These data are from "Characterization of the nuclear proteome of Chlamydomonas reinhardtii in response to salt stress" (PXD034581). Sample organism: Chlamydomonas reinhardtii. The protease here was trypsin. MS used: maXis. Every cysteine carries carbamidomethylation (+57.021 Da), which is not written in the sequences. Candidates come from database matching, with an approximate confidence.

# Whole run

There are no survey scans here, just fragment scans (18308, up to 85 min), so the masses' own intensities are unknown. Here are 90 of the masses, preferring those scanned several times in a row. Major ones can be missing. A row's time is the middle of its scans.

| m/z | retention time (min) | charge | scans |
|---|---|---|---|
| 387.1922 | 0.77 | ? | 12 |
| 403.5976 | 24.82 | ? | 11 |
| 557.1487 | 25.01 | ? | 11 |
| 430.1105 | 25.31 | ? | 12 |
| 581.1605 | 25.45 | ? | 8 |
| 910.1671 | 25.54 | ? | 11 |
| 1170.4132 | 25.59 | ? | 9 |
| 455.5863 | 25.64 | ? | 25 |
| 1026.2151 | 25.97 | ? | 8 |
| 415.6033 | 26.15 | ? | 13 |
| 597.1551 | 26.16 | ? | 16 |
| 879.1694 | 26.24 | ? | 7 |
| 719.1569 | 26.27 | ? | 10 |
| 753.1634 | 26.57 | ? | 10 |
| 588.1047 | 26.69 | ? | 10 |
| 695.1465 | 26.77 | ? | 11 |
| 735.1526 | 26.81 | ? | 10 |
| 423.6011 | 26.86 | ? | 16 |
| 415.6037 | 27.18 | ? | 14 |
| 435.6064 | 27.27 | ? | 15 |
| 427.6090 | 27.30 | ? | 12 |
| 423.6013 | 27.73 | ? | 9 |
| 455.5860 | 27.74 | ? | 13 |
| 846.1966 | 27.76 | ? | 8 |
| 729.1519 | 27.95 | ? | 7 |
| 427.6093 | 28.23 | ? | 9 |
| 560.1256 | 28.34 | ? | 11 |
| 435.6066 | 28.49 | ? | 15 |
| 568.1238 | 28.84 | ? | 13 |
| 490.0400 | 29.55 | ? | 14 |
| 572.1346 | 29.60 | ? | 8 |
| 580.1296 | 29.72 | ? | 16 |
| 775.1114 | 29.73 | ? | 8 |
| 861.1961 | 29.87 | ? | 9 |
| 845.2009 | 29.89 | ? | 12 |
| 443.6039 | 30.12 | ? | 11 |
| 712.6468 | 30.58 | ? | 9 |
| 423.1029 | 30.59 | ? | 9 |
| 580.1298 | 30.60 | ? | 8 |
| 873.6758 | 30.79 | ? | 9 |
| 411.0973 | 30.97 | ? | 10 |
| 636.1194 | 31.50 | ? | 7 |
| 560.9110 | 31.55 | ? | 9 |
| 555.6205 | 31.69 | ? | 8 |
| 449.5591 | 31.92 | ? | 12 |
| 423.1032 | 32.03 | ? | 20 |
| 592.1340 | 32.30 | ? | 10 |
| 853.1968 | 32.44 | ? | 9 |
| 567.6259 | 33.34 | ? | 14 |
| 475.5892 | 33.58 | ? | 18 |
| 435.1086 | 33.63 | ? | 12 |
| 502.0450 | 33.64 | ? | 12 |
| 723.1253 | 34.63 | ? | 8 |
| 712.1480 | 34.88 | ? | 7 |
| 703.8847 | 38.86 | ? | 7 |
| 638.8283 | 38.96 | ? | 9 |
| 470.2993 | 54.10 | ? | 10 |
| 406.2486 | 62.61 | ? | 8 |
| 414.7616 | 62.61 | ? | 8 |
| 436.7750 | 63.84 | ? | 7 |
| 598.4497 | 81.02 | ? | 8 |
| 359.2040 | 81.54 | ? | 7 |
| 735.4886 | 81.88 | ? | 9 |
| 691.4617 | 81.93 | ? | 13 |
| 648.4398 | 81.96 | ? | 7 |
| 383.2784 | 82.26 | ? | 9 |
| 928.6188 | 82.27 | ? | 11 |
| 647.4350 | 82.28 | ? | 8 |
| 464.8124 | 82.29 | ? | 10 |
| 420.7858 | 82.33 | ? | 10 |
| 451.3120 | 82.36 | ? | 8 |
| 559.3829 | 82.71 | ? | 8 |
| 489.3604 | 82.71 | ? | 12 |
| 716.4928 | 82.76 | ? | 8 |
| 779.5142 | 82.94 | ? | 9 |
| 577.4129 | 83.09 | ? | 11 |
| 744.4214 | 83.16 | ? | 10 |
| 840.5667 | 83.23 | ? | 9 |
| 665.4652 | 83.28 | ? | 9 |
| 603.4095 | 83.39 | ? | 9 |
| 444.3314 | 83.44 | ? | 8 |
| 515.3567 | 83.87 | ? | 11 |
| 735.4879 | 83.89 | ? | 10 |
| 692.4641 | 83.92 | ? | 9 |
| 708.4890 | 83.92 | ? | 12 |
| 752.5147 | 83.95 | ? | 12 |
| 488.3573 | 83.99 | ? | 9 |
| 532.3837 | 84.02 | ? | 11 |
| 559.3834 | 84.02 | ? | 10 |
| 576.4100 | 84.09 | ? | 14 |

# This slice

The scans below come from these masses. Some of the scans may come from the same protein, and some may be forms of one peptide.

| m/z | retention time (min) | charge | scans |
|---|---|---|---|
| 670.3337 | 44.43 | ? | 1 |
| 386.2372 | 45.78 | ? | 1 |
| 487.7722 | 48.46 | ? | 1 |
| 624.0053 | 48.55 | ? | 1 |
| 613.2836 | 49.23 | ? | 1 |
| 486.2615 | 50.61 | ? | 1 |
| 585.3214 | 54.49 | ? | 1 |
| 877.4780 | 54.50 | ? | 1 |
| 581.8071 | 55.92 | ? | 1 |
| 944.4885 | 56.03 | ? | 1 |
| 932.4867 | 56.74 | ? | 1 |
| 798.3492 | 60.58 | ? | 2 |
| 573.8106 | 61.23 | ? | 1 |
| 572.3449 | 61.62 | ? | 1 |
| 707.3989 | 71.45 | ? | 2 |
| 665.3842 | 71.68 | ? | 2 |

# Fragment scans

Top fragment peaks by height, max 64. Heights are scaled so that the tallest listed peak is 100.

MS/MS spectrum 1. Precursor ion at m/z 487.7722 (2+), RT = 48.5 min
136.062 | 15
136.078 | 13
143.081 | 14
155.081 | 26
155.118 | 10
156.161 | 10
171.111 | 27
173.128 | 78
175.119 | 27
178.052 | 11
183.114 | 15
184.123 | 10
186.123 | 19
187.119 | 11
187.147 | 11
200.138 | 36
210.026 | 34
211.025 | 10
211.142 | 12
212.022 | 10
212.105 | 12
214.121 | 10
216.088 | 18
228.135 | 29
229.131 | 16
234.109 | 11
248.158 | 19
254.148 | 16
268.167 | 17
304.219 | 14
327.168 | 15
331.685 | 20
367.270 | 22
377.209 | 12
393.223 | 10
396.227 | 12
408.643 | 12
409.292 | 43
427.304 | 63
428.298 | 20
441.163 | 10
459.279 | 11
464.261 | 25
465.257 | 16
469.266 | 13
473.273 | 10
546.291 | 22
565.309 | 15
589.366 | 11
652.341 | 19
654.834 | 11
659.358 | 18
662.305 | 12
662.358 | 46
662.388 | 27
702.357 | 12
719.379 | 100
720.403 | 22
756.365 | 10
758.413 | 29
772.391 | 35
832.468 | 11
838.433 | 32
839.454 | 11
Marked peaks: y1 +R at 175.119, y3 +FA at 393.223, y4 +A at 464.261, y5 +T at 565.309, y6 +P at 662.358, y6++ at 331.685, y7 +G at 719.379, y8 +L at 832.468, b2 +AA at 143.081, y2-NH3 at 229.131, y7-NH3 at 702.357, internal-LGP at 268.167, internal-GPTA at 327.168
Top candidate: AALGPTAFAR [99%]
From: Proteome of basal body protein 15 (POB15, A0A2K3DDJ2)

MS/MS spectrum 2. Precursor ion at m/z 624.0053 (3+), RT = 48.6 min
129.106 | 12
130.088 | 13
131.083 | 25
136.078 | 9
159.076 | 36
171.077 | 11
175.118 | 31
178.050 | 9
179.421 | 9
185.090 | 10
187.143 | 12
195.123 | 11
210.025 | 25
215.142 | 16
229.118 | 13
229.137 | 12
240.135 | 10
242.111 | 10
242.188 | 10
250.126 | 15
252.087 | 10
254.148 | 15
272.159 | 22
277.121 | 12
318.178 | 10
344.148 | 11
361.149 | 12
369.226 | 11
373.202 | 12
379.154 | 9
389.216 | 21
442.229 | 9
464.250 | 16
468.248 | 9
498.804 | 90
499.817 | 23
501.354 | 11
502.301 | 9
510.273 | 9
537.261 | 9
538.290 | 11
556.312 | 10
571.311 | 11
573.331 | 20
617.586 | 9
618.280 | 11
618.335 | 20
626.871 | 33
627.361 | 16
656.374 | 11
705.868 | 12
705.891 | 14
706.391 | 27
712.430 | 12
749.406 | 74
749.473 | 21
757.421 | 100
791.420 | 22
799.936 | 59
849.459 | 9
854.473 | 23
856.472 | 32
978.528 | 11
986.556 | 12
Marked peaks: y1 +R at 175.118, y9++ at 498.804, y10++ +D at 556.312, y13++ +ALD at 705.891, y14++ +S at 749.406, y15++ +T at 799.936, y16++ +L at 856.472, b2 +SA at 159.076, b3 +L at 272.159, b4 +T at 373.202, y15-NH3++ at 791.420, b3-H2O at 254.148, b5-H2O at 442.229, a2 at 131.083, parent-NH3+++ at 618.335
Top candidate: SALTSALDDKRGPLAQAR [90%]
From: Tektin (CHLREDRAFT_24358, A8J8F6)

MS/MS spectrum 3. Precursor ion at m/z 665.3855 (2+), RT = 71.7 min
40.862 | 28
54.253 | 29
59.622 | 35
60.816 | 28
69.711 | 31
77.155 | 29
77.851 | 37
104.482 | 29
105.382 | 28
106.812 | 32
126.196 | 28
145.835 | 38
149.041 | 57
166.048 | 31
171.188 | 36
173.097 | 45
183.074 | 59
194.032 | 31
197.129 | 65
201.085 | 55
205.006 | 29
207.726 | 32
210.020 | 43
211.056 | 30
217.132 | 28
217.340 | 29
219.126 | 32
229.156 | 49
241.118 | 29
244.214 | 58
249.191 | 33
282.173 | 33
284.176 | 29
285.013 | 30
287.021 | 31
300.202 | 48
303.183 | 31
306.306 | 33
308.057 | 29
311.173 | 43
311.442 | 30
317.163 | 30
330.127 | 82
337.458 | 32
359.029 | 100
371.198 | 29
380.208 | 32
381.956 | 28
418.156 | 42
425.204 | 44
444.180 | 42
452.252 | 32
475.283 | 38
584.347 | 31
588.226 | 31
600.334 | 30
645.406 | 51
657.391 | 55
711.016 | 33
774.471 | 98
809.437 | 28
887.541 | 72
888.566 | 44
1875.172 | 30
Marked peaks: y4 at 475.283, y7 +SVI at 774.471, y8 +L at 887.541, b2 +EA at 201.085, b3 +E at 330.127, b2-H2O at 183.074, b4-H2O at 425.204
Top candidate: EAELLSVITNLK [90%]
From: Centrosomal protein of 290kDa coiled-coil region domain-containing protein (CHLRE_03g167550v5, A0A2K3DWT6)

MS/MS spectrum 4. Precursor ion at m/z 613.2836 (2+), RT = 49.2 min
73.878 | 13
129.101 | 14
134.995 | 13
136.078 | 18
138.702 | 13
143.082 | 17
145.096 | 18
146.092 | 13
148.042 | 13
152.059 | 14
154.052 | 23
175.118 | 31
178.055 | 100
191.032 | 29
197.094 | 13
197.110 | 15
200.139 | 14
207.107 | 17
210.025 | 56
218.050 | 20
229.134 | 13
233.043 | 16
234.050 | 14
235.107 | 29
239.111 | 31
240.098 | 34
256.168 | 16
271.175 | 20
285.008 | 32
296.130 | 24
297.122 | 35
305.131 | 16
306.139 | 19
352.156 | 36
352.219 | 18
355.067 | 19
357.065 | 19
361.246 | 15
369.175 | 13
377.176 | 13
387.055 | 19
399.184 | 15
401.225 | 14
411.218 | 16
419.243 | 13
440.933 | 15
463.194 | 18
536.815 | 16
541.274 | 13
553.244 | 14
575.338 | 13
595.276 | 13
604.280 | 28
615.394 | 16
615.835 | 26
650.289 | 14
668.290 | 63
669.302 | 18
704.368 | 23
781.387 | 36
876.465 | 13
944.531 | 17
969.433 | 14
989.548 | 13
Marked peaks: y1 +R at 175.118, y3 +SD at 377.176, y5++ +SF at 306.139, y6 +G at 668.290, y7 +L at 781.387, y9 +GM at 969.433, y6-H2O at 650.289, b2-H2O at 239.111, b2-NH3 at 240.098, b3-H2O at 296.130, b3-NH3 at 297.122, a2 at 229.134, parent-H2O++ at 604.280
Top candidate: QQGMLGSFSDR [99%]
From: Tektin (CHLREDRAFT_24358, A8J8F6)

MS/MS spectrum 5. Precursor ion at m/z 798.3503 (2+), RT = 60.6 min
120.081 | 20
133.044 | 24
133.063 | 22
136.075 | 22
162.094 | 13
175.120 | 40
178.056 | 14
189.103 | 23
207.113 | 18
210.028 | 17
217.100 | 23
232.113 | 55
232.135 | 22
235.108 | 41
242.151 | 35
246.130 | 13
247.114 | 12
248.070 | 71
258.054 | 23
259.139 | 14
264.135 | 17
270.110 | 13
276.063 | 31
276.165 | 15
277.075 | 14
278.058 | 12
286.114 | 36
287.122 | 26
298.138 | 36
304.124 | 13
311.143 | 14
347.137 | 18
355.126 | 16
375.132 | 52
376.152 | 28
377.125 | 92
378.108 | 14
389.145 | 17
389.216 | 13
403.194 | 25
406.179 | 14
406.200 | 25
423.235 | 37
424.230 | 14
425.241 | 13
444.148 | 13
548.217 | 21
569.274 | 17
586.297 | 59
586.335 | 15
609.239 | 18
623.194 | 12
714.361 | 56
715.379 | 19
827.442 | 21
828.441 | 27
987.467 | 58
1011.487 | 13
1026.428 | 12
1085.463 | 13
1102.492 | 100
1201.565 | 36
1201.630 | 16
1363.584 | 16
Marked peaks: y1 +R at 175.120, y2 +T at 276.165, y3 +F at 423.235, y4 +Y at 586.297, y5 +Q at 714.361, y6 +L at 827.442, y7 +C at 987.467, y8 +D at 1102.492, y9 +V at 1201.565, b2 +FS at 235.108, b5 +CVD at 609.239, y2-NH3 at 259.139, y3-NH3 at 406.200, y4-NH3 at 569.274, y8-NH3 at 1085.463, b2-H2O at 217.100, b3-H2O at 377.125, a2 at 207.113, internal-LQ at 242.151, internal-SC at 248.070, internal-DC at 276.063, internal-SCV at 347.137, internal-CVD at 375.132, imm F at 120.081, imm C(cam) at 133.044, imm Y at 136.075
Top candidate: FSCVDCLQYFTR [99%]
From: C2H2-type domain-containing protein (CHLRE_17g701050v5, A0A2K3CNX7)

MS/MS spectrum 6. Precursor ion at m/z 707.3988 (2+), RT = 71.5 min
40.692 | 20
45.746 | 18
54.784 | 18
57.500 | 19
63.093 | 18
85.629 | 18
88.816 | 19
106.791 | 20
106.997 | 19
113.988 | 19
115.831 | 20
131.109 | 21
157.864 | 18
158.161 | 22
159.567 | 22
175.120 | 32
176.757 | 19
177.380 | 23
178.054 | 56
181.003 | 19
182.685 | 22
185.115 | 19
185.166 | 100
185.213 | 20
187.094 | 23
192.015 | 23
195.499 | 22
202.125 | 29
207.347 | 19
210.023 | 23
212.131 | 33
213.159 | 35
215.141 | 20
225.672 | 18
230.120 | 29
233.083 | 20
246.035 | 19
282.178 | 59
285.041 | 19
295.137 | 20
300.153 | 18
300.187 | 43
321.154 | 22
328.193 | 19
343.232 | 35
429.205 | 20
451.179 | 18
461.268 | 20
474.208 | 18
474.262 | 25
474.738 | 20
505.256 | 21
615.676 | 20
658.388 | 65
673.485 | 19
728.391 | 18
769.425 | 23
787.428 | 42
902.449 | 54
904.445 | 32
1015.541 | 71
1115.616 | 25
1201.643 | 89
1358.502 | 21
Marked peaks: y1 +R at 175.120, y4 +EGI at 474.262, y6 +AL at 658.388, y7 +E at 787.428, y8 +D at 902.449, y9 +L at 1015.541, y11 +SV at 1201.643, b2 +VL at 213.159, b3 +S at 300.187, y3-NH3 at 328.193, y7-H2O at 769.425, b3-H2O at 282.178, a2 at 185.166, internal-LEG at 300.153
Top candidate: VLSVLDEALEGIR [99%]
From: Dynein regulatory complex protein 10 (DRC10, A8J0N6)

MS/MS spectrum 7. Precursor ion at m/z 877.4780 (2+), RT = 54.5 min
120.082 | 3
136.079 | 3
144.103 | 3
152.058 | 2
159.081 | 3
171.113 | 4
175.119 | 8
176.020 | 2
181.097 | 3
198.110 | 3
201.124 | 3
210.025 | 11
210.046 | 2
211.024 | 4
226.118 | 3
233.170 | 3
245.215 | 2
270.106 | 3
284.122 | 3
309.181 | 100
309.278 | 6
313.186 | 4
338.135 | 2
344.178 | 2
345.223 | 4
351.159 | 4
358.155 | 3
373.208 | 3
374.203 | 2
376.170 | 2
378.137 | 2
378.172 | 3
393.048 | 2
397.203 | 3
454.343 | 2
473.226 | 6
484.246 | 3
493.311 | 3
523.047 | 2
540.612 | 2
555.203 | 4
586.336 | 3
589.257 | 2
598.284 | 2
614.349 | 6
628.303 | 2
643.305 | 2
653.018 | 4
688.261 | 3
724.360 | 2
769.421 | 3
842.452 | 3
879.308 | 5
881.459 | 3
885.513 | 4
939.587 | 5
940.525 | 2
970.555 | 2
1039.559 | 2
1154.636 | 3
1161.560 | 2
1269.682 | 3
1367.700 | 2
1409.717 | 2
Marked peaks: y1 +R at 175.119, y3 +AV at 345.223, y8 at 885.513, b2 +AV at 171.113, b10 at 1039.559, y7-NH3 at 769.421
Top candidate: AVAQVDREVAQLEAVR [90%]
From: Tektin (CHLREDRAFT_24358, A8J8F6)

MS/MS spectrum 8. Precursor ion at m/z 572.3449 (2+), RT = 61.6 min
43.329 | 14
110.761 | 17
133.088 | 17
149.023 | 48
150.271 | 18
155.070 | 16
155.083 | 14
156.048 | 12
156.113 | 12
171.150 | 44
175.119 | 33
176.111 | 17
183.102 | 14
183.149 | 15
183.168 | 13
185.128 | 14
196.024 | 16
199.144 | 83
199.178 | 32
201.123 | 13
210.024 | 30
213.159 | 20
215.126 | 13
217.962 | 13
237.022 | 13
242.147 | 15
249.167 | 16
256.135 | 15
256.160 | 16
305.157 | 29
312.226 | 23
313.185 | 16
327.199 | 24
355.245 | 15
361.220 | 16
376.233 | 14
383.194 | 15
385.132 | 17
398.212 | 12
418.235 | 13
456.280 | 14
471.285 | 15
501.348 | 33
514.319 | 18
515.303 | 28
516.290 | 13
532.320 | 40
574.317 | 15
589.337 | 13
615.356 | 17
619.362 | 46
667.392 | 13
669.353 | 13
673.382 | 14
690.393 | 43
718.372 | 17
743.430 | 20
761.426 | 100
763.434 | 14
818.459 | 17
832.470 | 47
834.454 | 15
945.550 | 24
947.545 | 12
Marked peaks: y1 +R at 175.119, y4 +PLF at 532.320, y5 +S at 619.362, y6 +A at 690.393, y7 +A at 761.426, y8 +A at 832.470, y9 +L at 945.550, b2 +VV at 199.144, b3 +L at 312.226, y2-NH3 at 305.157, y4-NH3 at 515.303, y7-H2O at 743.430, a2 at 171.150
Top candidate: VVLAAASPLFR [99%]
From: Proteome of basal body protein 15 (POB15, A0A2K3DDJ2)

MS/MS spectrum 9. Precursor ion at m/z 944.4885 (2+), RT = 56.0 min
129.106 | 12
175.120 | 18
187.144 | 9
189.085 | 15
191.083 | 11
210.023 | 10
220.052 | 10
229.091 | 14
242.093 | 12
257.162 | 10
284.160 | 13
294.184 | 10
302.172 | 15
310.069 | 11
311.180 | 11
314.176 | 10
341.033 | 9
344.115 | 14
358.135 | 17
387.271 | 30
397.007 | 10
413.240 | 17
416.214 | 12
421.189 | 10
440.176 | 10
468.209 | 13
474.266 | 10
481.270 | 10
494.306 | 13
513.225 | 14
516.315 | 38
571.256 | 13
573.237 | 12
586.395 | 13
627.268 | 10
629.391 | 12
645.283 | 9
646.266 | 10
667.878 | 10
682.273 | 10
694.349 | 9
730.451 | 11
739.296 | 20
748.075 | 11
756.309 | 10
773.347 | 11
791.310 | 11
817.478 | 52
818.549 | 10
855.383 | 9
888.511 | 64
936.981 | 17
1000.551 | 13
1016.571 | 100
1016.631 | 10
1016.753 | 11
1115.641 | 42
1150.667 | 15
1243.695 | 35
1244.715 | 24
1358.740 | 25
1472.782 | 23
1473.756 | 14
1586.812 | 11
Marked peaks: y1 +R at 175.120, y3 +LV at 387.271, y4 +E at 516.315, y5 +L at 629.391, y6 +T at 730.451, y7 +S at 817.478, y8 +A at 888.511, y9 +Q at 1016.571, y10 +V at 1115.641, y11 +Q at 1243.695, y12 +D at 1358.740, y13 +N at 1472.782, y14 +N at 1586.812, b2 +ST at 189.085, b3 +L at 302.172, b4 +N at 416.214, b6 +ND at 645.283, b7 +Q at 773.347, y2-NH3 at 257.162, b3-H2O at 284.160, b5-NH3 at 513.225, b6-H2O at 627.268, b7-NH3 at 756.309, b8-NH3 at 855.383, internal-NDQ at 358.135
Top candidate: STLNNDQVQASTLELVR [99%]
From: Dynein regulatory complex protein 10 (DRC10, A8J0N6)

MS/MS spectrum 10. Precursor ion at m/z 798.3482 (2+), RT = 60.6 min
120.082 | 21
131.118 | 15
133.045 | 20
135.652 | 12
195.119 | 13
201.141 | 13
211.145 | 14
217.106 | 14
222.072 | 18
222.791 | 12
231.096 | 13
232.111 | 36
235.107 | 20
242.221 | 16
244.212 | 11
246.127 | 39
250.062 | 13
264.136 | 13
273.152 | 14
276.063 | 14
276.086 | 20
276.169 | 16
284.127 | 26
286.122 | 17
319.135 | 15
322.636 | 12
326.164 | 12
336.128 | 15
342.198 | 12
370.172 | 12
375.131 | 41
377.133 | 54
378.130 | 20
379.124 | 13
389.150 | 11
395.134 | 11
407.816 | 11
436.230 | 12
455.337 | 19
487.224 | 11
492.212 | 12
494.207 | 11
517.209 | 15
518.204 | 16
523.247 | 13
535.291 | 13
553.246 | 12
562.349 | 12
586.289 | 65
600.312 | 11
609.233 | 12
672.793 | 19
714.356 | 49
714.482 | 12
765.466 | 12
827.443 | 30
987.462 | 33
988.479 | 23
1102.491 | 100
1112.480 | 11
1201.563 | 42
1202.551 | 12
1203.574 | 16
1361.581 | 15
Same precursor as scan 5 and at about the same time. Recurring here: scan 5's b5, y2, y4, y5, y6, y7, y8 and y9.
Marked peaks: y2 +TR at 276.169, y4 +YF at 586.289, y5 +Q at 714.356, y6 +L at 827.443, y7 +C at 987.462, y8 +D at 1102.491, y9 +V at 1201.563, y10 +C at 1361.581, b2 +FS at 235.107, b3 +C at 395.134, b4 +V at 494.207, b5 +D at 609.233, y10-NH3++ at 672.793, b3-H2O at 377.133, internal-CVD at 375.131, internal-DCL at 389.150, internal-DCLQ at 517.209, imm F at 120.082
Top candidate: FSCVDCLQYFTR [99%]
From: C2H2-type domain-containing protein (CHLRE_17g701050v5, A0A2K3CNX7)

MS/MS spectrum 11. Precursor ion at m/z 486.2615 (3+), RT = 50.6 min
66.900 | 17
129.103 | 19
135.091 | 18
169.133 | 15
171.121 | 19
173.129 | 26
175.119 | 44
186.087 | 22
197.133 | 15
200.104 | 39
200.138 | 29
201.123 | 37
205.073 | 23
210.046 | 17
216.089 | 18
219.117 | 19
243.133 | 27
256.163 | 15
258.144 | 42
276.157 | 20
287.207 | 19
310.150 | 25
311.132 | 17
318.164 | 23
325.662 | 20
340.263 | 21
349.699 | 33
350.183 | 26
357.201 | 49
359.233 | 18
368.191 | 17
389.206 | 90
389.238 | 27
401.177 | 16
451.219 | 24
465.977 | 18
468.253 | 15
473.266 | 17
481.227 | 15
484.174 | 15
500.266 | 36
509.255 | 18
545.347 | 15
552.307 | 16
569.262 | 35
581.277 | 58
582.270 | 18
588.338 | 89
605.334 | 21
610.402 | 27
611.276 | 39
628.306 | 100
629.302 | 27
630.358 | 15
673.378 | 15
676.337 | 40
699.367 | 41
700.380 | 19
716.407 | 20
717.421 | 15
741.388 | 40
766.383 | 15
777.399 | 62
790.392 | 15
Marked peaks: y2 +EK at 276.157, y3 +L at 389.238, y5 +AQ at 588.338, y6 +Q at 716.407, b5 at 628.306, b6 +L at 741.388, y1-H2O at 129.103, y2-H2O at 258.144, y4-NH3 at 500.266, y6-NH3 at 699.367, y6-H2O++ at 349.699, y6-NH3++ at 350.183, b5-NH3 at 611.276, a2 at 200.138, internal-RED at 401.177
Top candidate: NLREDLQAQLEK [90%]
From: Tektin (CHLREDRAFT_24358, A8J8F6)

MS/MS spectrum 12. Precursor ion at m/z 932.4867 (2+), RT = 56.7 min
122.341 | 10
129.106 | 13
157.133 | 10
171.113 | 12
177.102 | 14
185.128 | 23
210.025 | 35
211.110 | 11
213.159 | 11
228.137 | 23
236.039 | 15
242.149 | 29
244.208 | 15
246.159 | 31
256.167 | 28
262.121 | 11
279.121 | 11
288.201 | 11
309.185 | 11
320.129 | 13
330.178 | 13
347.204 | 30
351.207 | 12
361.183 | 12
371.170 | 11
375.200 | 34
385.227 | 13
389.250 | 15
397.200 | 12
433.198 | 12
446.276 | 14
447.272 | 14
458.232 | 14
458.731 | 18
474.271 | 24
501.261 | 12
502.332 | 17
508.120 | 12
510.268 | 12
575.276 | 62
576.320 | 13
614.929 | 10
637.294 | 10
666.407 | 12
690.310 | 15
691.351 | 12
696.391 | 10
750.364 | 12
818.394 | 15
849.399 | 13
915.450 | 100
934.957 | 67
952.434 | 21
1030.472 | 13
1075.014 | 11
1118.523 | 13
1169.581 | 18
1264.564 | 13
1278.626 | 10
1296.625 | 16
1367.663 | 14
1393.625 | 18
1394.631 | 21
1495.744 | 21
Marked peaks: y2 +LR at 288.201, y3 +T at 389.250, y4 +L at 502.332, y10 at 1296.625, y11 +A at 1367.663, y12 +Q at 1495.744, b2 +LA at 185.128, b3 +A at 256.167, b7 at 696.391, y10-H2O at 1278.626, a2 at 157.133
Top candidate: LAALQAQCSQQYLTLR [99%]
From: Uncharacterized protein (CHLRE_03g185450v5, A0A2K3DY24)

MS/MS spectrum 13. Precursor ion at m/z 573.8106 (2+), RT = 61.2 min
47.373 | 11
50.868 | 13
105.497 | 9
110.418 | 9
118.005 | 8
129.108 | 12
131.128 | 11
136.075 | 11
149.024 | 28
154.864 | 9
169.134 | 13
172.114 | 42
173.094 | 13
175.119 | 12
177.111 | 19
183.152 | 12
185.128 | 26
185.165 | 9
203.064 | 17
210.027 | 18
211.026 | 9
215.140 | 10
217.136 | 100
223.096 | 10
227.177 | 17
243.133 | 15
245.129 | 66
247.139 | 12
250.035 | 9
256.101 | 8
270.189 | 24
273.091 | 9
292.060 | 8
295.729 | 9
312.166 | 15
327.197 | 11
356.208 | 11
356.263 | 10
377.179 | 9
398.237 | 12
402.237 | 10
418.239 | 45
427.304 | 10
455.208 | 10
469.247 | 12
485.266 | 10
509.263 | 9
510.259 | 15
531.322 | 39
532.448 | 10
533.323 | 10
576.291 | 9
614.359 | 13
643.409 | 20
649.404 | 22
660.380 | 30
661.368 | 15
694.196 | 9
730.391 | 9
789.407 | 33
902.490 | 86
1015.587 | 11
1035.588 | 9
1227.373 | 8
Marked peaks: y1 +R at 175.119, y4 +AAT at 418.239, y5 +L at 531.322, y7 +EE at 789.407, y8 +L at 902.490, y9 +L at 1015.587, b2 +ML at 245.129, b4-H2O at 469.247, a2 at 217.136
Top candidate: MLLEELAATR [99%]
From: Peptidoglycan binding-like domain-containing protein (CHLRE_19g750397v5, A0A2K3CNC5)

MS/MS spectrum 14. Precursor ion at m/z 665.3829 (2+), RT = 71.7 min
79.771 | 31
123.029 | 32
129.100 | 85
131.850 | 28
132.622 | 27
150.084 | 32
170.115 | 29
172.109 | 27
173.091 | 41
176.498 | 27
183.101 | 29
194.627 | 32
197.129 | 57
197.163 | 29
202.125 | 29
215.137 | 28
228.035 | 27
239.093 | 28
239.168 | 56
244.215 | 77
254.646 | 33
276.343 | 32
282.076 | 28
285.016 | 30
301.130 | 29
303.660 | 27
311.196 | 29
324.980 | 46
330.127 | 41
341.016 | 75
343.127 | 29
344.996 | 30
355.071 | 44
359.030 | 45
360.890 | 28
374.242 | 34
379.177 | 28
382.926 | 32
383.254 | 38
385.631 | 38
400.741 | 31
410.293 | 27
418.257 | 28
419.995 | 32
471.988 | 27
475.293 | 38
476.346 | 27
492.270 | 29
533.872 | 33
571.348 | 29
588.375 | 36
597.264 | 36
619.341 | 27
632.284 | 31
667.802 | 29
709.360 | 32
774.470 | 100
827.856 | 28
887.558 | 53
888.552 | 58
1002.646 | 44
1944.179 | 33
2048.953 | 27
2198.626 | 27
The same precursor as scan 3 and at about the same time. Shared peaks include that scan's b3, y4, y7 and y8.
Marked peaks: y3 +NLK at 374.242, y4 +T at 475.293, y5 +I at 588.375, y7 +SV at 774.470, y8 +L at 887.558, b3 +EAE at 330.127, y5-NH3 at 571.348, a2 at 173.091
Top candidate: EAELLSVITNLK [99%]
From: Centrosomal protein of 290kDa coiled-coil region domain-containing protein (CHLRE_03g167550v5, A0A2K3DWT6)

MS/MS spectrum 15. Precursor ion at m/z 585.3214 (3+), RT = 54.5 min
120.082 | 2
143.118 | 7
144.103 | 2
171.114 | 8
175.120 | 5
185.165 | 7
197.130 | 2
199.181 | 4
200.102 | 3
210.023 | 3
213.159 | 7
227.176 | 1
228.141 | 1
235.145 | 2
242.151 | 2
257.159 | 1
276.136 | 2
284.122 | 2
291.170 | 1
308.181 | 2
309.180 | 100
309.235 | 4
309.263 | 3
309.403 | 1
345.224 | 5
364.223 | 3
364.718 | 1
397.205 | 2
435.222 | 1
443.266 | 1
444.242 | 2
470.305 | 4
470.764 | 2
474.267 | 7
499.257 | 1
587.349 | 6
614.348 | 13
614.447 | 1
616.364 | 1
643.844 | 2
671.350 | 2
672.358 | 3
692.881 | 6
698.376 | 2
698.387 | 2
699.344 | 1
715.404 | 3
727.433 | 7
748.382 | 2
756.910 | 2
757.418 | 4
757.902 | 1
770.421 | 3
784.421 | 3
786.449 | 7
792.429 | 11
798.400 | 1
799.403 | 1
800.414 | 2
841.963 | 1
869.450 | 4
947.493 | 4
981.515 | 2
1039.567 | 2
Same neutral mass as scan 7, in a different charge state and at about the same time. Shared peaks include scan 7's b2, b10, y1 and y3.
Marked peaks: y1 +R at 175.120, y3 +AV at 345.224, y4 +E at 474.267, y5 +L at 587.349, y6 +Q at 715.404, y7 +A at 786.449, y8++ +V at 443.266, y12++ at 692.881, y13++ +Q at 756.910, y14++ +A at 792.429, y15++ +V at 841.963, b2 +AV at 171.114, b3 +A at 242.151, b8 at 869.450, b8++ at 435.222, b10 +VA at 1039.567, y2-NH3 at 257.159, y6-NH3 at 698.387, y13-NH3++ at 748.382, a2 at 143.118, y13++ iso1 at 757.418
Top candidate: AVAQVDREVAQLEAVR [99%]
From: Tektin (CHLREDRAFT_24358, A8J8F6)

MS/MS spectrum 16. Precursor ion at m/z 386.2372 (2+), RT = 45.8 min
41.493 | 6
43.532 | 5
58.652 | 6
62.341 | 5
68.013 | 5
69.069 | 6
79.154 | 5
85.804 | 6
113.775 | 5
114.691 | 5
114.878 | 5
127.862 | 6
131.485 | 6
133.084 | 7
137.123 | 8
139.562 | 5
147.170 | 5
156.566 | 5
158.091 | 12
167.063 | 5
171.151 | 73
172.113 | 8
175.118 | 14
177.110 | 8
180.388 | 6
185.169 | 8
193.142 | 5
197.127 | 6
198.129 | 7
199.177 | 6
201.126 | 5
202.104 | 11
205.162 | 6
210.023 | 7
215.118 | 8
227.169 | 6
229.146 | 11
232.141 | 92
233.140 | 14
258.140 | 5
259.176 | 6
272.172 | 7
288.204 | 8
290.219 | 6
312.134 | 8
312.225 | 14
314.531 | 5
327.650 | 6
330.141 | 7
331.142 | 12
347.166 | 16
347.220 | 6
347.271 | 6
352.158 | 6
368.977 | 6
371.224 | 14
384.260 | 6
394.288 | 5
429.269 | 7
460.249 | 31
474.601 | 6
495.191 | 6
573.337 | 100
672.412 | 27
Marked peaks: y1 +R at 175.118, y2 +G at 232.141, y3 +D at 347.166, y4 +L at 460.249, y5 +L at 573.337, y6 +V at 672.412, b3 +VVL at 312.225, y1-NH3 at 158.091, y2-NH3 at 215.118, y3-NH3 at 330.141, a2 at 171.151
Top candidate: VVLLDGR [99%]
From: Tektin (CHLREDRAFT_24358, A8J8F6)

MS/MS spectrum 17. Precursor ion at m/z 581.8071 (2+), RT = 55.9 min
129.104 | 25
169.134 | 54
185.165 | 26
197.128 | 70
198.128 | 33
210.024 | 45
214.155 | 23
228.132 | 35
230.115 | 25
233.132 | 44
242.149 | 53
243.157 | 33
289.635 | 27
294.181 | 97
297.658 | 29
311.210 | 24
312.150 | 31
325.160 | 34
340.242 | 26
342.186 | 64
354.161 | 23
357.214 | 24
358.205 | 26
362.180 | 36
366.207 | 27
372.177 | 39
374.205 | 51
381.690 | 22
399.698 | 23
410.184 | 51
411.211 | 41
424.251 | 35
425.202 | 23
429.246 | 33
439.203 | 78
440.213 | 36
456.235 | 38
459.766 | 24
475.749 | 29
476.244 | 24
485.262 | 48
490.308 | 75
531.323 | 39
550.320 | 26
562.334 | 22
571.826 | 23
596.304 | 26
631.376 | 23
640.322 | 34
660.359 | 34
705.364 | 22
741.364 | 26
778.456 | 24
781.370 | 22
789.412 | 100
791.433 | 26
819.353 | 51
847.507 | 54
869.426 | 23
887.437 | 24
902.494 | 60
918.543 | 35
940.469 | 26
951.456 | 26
Against scan 13, this peptide measures about 15.99 Da heavier. The peaks in common include that scan's y5, y7 and y8.
Marked peaks: y5 at 531.323, y6 +E at 660.359, y7 +E at 789.412, y8 +L at 902.494, b3 +M[+15.9949]LL at 374.205, b8 at 887.437, b2-CH4SO at 197.128, b8-H2O at 869.426, a2 at 233.132
Top candidate: M[+15.9949]LLEELAATR [90%]
From: Peptidoglycan binding-like domain-containing protein (CHLRE_19g750397v5, A0A2K3CNC5)

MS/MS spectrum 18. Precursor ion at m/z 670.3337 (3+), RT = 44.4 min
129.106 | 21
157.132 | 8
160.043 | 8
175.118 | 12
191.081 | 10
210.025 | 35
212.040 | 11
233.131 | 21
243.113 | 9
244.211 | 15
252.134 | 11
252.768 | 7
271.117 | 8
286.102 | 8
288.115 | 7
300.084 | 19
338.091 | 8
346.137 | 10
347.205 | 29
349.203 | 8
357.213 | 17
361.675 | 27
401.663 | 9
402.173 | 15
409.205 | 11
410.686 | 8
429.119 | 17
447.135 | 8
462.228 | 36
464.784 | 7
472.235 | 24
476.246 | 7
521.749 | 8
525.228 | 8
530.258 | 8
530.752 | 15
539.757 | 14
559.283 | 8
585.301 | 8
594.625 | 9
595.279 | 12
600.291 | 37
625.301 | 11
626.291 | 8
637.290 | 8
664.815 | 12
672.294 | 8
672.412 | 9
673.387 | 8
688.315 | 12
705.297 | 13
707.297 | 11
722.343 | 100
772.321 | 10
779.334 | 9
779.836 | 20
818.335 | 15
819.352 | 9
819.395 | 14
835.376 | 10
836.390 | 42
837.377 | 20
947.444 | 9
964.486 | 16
Marked peaks: y1 +R at 175.118, b7 at 585.301, b15++ at 595.279
Top candidate: RGSLGGGSGGGMAGSITTSSRR [20%]; else SETQEIERNLIAM[+15.9949]RM[+15.9949]R [20%]
The evidence is split between these peptides.

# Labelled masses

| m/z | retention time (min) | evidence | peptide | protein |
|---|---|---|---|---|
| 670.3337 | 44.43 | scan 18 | RGSLGGGSGGGMAGSITTSSRR (only a guess) | - |
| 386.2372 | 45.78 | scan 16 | VVLLDGR | CHLREDRAFT_24358 |
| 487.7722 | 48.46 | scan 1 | AALGPTAFAR | POB15 |
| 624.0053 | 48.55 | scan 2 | SALTSALDDKRGPLAQAR | CHLREDRAFT_24358 |
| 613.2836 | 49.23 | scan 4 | QQGMLGSFSDR | CHLREDRAFT_24358 |
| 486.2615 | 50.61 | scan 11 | NLREDLQAQLEK | CHLREDRAFT_24358 |
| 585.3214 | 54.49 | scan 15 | AVAQVDREVAQLEAVR | CHLREDRAFT_24358 |
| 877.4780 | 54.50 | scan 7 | AVAQVDREVAQLEAVR | CHLREDRAFT_24358 |
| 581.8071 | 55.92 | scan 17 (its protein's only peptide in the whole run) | M[+15.9949]LLEELAATR | Peptidoglycan binding-like domain-containing protein (A0A2K3CNC5) (rests on one peptide) |
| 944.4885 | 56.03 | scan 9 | STLNNDQVQASTLELVR | DRC10 |
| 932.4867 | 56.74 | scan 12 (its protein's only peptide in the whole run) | LAALQAQCSQQYLTLR | Uncharacterized protein (A0A2K3DY24) (rests on one peptide) |
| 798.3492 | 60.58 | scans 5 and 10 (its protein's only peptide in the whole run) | FSCVDCLQYFTR | C2H2-type domain-containing protein (A0A2K3CNX7) (rests on one peptide) |
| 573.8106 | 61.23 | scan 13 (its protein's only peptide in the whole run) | MLLEELAATR | Peptidoglycan binding-like domain-containing protein (A0A2K3CNC5) (rests on one peptide) |
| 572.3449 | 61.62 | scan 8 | VVLAAASPLFR | POB15 |
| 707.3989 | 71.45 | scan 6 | VLSVLDEALEGIR | DRC10 |
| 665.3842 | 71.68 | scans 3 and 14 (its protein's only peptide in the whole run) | EAELLSVITNLK | Centrosomal protein of 290kDa coiled-coil region domain-containing protein (A0A2K3DWT6) (rests on one peptide) |

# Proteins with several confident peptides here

- Scans 1 and 8: 2 peptides of Proteome of basal body protein 15 (POB15, A0A2K3DDJ2). These scans cover residues 121-131 and 765-774 of its 819 residues.
- Scans 2, 4, 7, 11, 15 and 16: 5 peptides of Tektin (CHLREDRAFT_24358, A8J8F6). These scans cover residues 159-169, 173-188, 296-307, 320-337 and 412-418 of its 482 residues.
- Scans 6 and 9: 2 peptides of Dynein regulatory complex protein 10 (DRC10, A8J0N6). These scans cover residues 9-21 and 61-77 of its 356 residues.